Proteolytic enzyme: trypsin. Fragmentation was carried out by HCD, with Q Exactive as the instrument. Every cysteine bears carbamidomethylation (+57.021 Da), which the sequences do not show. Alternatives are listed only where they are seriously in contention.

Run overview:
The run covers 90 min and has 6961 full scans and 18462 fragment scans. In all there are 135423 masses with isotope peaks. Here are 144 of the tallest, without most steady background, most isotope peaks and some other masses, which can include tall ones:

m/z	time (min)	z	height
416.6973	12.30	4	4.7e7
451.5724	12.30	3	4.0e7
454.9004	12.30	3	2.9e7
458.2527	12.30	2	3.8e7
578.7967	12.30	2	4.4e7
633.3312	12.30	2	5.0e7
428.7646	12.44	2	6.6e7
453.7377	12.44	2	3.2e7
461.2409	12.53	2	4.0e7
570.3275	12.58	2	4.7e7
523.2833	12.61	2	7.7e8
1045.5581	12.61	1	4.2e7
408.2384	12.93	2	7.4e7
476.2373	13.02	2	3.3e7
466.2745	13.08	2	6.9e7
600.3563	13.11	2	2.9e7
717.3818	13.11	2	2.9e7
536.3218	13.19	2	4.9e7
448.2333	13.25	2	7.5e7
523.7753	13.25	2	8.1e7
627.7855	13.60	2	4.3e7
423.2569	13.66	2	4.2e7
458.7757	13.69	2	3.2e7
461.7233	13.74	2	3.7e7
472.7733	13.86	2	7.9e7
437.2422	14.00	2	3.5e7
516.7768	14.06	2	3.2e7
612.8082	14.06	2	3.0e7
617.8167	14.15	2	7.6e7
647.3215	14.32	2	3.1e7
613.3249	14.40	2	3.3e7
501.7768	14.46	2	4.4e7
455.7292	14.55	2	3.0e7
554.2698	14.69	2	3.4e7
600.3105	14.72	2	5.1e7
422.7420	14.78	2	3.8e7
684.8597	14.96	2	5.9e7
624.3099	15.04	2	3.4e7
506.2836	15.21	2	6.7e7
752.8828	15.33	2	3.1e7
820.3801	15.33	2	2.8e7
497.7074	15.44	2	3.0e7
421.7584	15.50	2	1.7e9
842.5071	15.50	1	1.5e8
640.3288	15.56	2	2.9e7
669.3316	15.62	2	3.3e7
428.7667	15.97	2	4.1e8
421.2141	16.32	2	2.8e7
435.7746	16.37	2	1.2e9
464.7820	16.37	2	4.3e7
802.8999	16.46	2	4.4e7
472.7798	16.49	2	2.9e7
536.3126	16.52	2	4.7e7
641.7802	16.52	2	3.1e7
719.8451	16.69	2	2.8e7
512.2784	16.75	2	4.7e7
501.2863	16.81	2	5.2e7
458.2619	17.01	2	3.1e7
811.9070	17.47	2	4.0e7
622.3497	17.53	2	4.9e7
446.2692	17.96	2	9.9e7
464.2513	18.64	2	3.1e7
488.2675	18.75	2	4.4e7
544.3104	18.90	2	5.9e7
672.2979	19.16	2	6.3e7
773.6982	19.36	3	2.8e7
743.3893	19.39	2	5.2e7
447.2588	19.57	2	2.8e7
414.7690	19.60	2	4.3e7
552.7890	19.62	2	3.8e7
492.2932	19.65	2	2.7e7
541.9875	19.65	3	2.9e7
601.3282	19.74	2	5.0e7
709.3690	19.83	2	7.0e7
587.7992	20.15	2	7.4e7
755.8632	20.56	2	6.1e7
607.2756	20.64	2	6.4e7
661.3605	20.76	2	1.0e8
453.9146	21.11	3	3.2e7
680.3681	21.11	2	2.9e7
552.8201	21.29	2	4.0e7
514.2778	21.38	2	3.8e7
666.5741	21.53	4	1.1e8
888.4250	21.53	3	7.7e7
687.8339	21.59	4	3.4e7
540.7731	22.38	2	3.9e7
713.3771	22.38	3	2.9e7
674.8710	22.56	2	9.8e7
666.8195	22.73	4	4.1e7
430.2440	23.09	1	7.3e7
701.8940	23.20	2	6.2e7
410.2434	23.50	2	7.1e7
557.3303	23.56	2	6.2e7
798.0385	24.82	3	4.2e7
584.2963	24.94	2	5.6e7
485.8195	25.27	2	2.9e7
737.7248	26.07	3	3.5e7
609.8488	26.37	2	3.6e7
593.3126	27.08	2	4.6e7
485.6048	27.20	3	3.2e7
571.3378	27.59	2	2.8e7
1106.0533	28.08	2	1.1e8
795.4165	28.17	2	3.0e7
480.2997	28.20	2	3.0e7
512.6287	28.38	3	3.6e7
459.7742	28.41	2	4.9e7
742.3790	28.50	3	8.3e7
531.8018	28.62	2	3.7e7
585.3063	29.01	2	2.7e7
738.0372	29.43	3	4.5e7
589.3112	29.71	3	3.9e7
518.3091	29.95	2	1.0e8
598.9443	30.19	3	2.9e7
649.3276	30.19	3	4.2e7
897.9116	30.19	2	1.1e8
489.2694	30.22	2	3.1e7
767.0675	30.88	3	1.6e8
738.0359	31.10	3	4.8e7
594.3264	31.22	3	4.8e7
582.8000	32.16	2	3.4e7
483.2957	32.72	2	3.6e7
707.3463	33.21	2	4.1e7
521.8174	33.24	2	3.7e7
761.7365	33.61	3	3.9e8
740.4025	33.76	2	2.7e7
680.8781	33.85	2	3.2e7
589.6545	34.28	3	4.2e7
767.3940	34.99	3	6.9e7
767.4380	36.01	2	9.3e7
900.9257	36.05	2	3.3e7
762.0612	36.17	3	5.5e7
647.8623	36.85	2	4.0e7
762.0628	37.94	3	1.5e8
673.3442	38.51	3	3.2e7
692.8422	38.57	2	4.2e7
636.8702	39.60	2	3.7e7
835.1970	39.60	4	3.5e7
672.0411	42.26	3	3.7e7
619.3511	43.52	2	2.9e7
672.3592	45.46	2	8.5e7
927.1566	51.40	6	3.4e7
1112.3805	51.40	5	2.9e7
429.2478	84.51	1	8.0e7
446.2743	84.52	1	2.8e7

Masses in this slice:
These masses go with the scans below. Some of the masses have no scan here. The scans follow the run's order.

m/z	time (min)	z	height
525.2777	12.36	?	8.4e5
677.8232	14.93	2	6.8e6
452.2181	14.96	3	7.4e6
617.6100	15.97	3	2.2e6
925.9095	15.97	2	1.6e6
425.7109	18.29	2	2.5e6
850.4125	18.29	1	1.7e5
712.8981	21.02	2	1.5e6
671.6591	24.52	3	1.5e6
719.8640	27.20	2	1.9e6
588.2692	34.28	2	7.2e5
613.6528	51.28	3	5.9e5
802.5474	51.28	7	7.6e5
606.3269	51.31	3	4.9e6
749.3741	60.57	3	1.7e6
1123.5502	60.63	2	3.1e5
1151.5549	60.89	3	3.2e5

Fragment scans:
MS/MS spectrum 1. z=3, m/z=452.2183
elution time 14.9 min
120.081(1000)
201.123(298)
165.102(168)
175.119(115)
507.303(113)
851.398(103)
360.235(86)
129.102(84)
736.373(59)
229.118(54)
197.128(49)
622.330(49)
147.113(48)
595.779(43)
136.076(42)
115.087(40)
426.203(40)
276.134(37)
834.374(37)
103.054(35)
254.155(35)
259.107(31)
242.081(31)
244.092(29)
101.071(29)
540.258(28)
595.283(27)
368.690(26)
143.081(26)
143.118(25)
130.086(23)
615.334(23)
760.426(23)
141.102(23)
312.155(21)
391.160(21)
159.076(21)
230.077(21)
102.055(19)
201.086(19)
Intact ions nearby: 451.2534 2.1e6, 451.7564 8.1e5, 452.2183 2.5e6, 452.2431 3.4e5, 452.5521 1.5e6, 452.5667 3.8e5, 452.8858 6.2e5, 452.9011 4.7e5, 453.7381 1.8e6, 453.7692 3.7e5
Ions assigned:
175.119 → y1 +R
360.235 → y3 +GK
507.303 → y4 +F
254.155 → y4++
622.330 → y5 +D
736.373 → y6 +N
368.690 → y6++
851.398 → y7 +D
426.203 → y7++
540.258 → y9++ +DI
276.134 → b2 +FQ
391.160 → b3 +D
834.374 → y7-NH3
595.283 → y10-H2O++
595.779 → y10-NH3++
259.107 → b2-NH3
201.123 → internal-DI-CO
229.118 → internal-DI
230.077 → internal-DN
244.092 → internal-QD
101.071 → imm Q
120.081 → imm F
Shortlist:
1. FQDIDNDFGKR: 99%

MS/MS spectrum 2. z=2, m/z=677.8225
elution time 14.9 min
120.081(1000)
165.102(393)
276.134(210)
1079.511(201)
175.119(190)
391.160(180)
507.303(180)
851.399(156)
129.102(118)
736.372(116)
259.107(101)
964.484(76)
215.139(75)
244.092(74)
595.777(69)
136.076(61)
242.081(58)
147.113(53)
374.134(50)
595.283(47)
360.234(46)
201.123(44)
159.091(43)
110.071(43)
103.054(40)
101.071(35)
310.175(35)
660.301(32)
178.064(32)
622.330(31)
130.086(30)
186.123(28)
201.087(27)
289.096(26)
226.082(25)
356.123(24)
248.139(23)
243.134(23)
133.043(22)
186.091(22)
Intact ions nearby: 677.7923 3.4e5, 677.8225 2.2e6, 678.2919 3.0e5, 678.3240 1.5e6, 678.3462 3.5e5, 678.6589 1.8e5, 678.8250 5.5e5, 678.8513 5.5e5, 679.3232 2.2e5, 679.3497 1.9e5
The same neutral mass as scan 1, in a different charge state and at about the same time. The peaks in common include scan 1's b2, b3, y1, y3, y4, y5, y6 and y7.
Ions assigned:
175.119 → y1 +R
360.234 → y3 +GK
507.303 → y4 +F
622.330 → y5 +D
736.372 → y6 +N
851.399 → y7 +D
964.484 → y8 +I
1079.511 → y9 +D
276.134 → b2 +FQ
391.160 → b3 +D
595.283 → y10-H2O++
595.777 → y10-NH3++
259.107 → b2-NH3
374.134 → b3-NH3
248.139 → a2
186.123 → internal-GK
244.092 → internal-QD
101.071 → imm Q
120.081 → imm F
Shortlist:
1. FQDIDNDFGKR: 99%

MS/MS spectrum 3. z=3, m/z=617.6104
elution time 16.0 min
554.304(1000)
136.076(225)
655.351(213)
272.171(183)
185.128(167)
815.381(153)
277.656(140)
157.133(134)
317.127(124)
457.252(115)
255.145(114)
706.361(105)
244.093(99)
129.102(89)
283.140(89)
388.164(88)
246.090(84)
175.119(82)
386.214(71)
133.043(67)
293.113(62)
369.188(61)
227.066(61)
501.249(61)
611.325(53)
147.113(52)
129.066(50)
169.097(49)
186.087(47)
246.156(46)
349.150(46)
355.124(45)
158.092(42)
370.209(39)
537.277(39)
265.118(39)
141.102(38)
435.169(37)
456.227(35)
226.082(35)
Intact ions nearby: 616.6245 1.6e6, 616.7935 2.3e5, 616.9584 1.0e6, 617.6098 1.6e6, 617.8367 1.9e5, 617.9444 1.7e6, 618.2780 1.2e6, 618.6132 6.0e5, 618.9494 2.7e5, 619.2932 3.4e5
Ions assigned:
175.119 → y1 +R
272.171 → y2 +P
386.214 → y3 +N
457.252 → y4 +A
554.304 → y5 +P
277.656 → y5++
655.351 → y6 +T
815.381 → y7 +C
185.128 → b2 +IA
501.249 → b5 +MNA
158.092 → y1-NH3
255.145 → y2-NH3
369.188 → y3-NH3
537.277 → y5-NH3
157.133 → a2
141.102 → internal-PA-CO
169.097 → internal-PA
186.087 → internal-NA
244.093 → internal-DQ
246.090 → internal-MN
265.118 → internal-YE-CO
283.140 → internal-PAN
293.113 → internal-YE
317.127 → internal-AMN
349.150 → internal-NAY
388.164 → internal-AMNA
133.043 → imm C(cam)
136.076 → imm Y
Shortlist:
1. IAMNAYEDQCTPANPR: 99%

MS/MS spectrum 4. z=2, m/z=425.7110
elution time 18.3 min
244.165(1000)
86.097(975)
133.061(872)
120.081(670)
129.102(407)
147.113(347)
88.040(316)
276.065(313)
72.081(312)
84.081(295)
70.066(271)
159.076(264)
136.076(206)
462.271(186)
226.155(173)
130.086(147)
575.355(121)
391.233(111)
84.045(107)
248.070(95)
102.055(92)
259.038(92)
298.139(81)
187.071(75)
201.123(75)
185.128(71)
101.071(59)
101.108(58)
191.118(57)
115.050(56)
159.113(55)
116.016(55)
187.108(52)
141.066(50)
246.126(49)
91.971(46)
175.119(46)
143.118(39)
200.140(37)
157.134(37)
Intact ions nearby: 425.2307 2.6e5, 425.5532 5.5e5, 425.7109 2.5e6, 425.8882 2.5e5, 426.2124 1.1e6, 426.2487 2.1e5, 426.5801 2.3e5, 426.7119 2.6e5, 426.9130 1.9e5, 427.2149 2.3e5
Ions assigned:
147.113 → y1 +K
244.165 → y2 +P
391.233 → y3 +F
462.271 → y4 +A
575.355 → y5 +I
276.065 → b2 +DC
129.102 → y1-H2O
130.086 → y1-NH3
226.155 → y2-H2O
88.040 → a1
248.070 → a2
157.134 → internal-IA-CO
185.128 → internal-IA
70.066 → imm P
84.081 → imm K-NH3
86.097 → imm L/I
101.108 → imm K
120.081 → imm F
Shortlist:
1. DCIAFPK: 90%

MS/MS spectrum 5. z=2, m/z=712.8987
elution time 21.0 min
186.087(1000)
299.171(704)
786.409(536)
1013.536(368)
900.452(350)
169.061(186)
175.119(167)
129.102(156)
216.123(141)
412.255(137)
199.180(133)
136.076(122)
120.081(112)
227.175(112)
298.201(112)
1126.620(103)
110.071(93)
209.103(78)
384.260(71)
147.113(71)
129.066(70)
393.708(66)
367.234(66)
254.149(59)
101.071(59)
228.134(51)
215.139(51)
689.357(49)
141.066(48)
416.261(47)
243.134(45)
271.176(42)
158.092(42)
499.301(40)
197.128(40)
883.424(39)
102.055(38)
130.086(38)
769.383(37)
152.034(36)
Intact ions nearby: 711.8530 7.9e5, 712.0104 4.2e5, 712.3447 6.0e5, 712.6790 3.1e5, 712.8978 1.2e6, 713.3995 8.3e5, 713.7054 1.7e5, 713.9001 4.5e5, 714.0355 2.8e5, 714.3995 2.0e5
Ions assigned:
175.119 → y1 +R
416.261 → y3 +QI
689.357 → y6 +GSE
786.409 → y7 +P
393.708 → y7++
900.452 → y8 +N
1013.536 → y9 +I
1126.620 → y10 +I
186.087 → b2 +GQ
299.171 → b3 +L
412.255 → b4 +I
769.383 → y7-NH3
883.424 → y8-NH3
169.061 → b2-NH3
158.092 → a2
271.176 → a3
384.260 → a4
199.180 → internal-LI-CO
227.175 → internal-LI
228.134 → internal-IN
101.071 → imm Q
102.055 → imm E
Shortlist:
1. GQLIINPGSEQIR: 99%

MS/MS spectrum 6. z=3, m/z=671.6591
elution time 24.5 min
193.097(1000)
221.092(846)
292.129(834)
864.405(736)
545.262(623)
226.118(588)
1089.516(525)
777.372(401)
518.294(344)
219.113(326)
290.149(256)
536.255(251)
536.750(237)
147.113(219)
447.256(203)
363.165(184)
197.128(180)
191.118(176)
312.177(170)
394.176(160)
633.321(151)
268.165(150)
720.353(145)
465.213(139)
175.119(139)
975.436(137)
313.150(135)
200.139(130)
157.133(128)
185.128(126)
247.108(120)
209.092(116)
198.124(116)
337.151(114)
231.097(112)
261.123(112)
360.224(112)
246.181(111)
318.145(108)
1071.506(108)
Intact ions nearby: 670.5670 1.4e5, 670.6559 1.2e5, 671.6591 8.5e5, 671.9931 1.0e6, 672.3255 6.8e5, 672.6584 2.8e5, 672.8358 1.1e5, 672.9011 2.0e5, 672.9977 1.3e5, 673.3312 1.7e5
Ions assigned: none made
Shortlist: unidentified

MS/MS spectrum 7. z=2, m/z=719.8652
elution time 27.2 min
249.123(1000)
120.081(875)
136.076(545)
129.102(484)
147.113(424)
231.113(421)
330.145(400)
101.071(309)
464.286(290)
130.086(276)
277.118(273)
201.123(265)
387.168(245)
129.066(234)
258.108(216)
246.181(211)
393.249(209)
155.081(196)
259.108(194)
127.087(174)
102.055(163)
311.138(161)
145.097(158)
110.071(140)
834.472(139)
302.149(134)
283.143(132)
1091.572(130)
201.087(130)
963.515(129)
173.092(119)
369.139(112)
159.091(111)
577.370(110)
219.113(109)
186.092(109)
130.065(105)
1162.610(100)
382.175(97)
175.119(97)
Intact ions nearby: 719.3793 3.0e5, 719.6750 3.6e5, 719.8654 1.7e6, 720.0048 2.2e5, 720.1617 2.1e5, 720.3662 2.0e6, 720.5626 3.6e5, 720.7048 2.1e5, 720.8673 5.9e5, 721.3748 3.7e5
Ions assigned:
147.113 → y1 +K
246.181 → y2 +V
393.249 → y3 +F
464.286 → y4 +A
577.370 → y5 +I
834.472 → y7 +EQ
963.515 → y8 +E
1091.572 → y10 +GA
1162.610 → y11 +A
277.118 → b2 +EF
129.102 → y1-H2O
130.086 → y1-NH3
259.108 → b2-H2O
330.145 → b3-H2O
387.168 → b4-H2O
102.055 → a1
249.123 → a2
129.066 → internal-AG
173.092 → internal-AE-CO
201.087 → internal-AE
219.113 → internal-FA
258.108 → internal-EQ
101.071 → imm Q
120.081 → imm F
Shortlist:
1. EFAGAEEQIAFVK: 99%

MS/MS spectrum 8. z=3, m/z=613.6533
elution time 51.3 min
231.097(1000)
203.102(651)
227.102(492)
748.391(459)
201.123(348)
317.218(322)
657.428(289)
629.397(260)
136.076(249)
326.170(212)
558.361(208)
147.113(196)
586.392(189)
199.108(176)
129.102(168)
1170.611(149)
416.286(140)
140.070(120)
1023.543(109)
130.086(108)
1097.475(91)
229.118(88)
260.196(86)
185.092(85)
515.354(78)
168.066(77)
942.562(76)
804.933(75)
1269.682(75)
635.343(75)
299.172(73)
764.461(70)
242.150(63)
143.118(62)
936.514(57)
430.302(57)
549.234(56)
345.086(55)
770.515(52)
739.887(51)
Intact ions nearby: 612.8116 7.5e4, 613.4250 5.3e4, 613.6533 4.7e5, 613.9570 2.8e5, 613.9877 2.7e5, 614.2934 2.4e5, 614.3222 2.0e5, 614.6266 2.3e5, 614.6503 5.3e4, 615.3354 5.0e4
Ions assigned:
147.113 → y1 +K
260.196 → y2 +L
317.218 → y3 +G
430.302 → y4 +I
558.361 → y6 +GA
629.397 → y7 +A
936.514 → y10 +GD[Cation:Na]I
1023.543 → y11 +S
1170.611 → y12 +F
1269.682 → y13 +V
635.343 → y13++
748.391 → y15++ +PE
804.933 → y16++ +I
231.097 → b2 +TE
1097.475 → b10
129.102 → y1-H2O
130.086 → y1-NH3
326.170 → b3-H2O
203.102 → a2
199.108 → internal-PE-CO
201.123 → internal-EV-CO
227.102 → internal-PE
229.118 → internal-EV
242.150 → internal-IAG
299.172 → internal-GAIG
Shortlist:
1. TEIPEVFSGDIAGAIGLK, carrying a sodium ion in place of a proton (+21.982 Da) at an undetermined site: 90%

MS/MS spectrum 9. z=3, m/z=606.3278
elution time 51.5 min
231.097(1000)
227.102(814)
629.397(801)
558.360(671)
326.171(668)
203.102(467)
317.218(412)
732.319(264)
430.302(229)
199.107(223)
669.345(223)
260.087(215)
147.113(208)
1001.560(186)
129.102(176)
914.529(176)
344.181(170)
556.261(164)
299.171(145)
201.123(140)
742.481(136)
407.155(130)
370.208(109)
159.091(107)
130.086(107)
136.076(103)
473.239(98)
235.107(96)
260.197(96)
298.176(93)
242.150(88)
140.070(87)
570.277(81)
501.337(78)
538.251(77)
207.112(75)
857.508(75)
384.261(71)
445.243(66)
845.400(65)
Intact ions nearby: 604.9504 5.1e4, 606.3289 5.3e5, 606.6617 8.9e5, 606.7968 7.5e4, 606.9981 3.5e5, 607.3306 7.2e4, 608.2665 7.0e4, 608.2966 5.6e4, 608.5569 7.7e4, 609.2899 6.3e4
Against scan 8, the neutral mass is about 21.98 Da lighter. The peaks in common include that scan's b2, y1, y2, y3, y4, y6 and y7. Moved by the same mass: scan 8's y10 to 914.529, y11 to 1001.560.
Ions assigned:
147.113 → y1 +K
260.197 → y2 +L
317.218 → y3 +G
430.302 → y4 +I
501.337 → y5 +A
558.360 → y6 +G
629.397 → y7 +A
742.481 → y8 +I
857.508 → y9 +D
914.529 → y10 +G
1001.560 → y11 +S
231.097 → b2 +TE
344.181 → b3 +I
570.277 → b5 +PE
669.345 → b6 +V
129.102 → y1-H2O
130.086 → y1-NH3
326.171 → b3-H2O
203.102 → a2
199.107 → internal-PE-CO
207.112 → internal-FS-CO
227.102 → internal-PE
235.107 → internal-FS
242.150 → internal-IAG
260.087 → internal-SGD
299.171 → internal-GAIG
407.155 → internal-FSGD
473.239 → internal-PEVF
Shortlist:
1. TEIPEVFSGDIAGAIGLK: 99%

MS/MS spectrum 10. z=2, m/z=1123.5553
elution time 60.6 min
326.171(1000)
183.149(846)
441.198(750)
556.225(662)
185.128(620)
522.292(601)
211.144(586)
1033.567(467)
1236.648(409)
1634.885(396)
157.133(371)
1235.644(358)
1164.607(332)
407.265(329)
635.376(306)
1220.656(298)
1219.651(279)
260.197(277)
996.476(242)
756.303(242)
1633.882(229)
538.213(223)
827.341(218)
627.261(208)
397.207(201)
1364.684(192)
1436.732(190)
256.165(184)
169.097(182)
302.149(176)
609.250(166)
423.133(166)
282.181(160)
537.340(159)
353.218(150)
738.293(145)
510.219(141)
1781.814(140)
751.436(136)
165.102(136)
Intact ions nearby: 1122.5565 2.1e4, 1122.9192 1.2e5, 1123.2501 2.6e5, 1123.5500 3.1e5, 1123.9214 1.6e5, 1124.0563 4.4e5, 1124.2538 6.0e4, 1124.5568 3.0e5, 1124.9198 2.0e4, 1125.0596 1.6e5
Ions assigned: none made
Shortlist: no reliable match

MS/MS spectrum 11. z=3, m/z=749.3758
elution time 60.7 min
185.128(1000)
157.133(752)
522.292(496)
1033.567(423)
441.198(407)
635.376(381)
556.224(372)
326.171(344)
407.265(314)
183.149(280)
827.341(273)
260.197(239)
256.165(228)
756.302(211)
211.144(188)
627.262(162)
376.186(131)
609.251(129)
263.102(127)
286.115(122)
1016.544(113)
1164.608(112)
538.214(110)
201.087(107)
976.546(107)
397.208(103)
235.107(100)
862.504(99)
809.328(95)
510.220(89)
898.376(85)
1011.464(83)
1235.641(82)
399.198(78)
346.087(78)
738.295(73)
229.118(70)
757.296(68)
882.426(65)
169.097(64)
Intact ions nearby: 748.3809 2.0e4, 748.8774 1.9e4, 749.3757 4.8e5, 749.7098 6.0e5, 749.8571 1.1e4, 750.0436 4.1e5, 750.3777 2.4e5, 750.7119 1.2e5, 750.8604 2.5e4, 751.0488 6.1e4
Ions assigned: none made
Shortlist: unidentified

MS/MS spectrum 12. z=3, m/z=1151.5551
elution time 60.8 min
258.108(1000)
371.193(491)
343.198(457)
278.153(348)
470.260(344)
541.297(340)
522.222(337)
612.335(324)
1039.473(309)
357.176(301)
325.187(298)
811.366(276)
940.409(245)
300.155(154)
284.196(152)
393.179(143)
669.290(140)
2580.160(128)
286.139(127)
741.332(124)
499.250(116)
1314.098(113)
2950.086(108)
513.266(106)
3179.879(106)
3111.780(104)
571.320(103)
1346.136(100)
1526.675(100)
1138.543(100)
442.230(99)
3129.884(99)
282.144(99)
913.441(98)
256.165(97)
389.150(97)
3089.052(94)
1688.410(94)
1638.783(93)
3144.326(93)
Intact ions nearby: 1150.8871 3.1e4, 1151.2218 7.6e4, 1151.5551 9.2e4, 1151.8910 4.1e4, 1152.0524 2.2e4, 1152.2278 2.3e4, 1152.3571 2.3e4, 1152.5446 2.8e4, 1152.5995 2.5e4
Ions assigned:
278.153 → y2 +MK
393.179 → y3 +D
522.222 → y4 +E
669.290 → y5 +F
811.366 → y7 +AA
940.409 → y8 +E
1039.473 → y9 +V
1138.543 → y10 +V
1526.675 → y13 +CDL
258.108 → b3 +ADA
371.193 → b4 +I
470.260 → b5 +V
541.297 → b6 +A
612.335 → b7 +A
343.198 → a4
256.165 → internal-AAI
284.196 → internal-AIV
300.155 → internal-DAI
389.150 → internal-DLC
Shortlist:
1. ADAIVAAITPGLKEDLCADCDLVVEAAFEDMK as its M+2 isotope: 90%

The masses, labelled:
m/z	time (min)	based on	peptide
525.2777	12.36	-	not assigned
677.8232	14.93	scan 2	FQDIDNDFGKR
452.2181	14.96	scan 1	FQDIDNDFGKR
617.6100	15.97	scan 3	IAMNAYEDQCTPANPR
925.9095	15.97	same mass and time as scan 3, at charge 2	IAMNAYEDQCTPANPR
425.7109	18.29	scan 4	DCIAFPK
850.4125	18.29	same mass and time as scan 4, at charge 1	DCIAFPK
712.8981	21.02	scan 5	GQLIINPGSEQIR
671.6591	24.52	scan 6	not assigned
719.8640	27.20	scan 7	EFAGAEEQIAFVK
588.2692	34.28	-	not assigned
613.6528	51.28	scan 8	TEIPEVFSGDIAGAIGLK, carrying a sodium ion in place of a proton (+21.982 Da) at an undetermined site
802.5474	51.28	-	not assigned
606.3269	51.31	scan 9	TEIPEVFSGDIAGAIGLK
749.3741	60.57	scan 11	not assigned
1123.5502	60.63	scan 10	not assigned
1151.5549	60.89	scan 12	ADAIVAAITPGLKEDLCADCDLVVEAAFEDMK as its M+2 isotope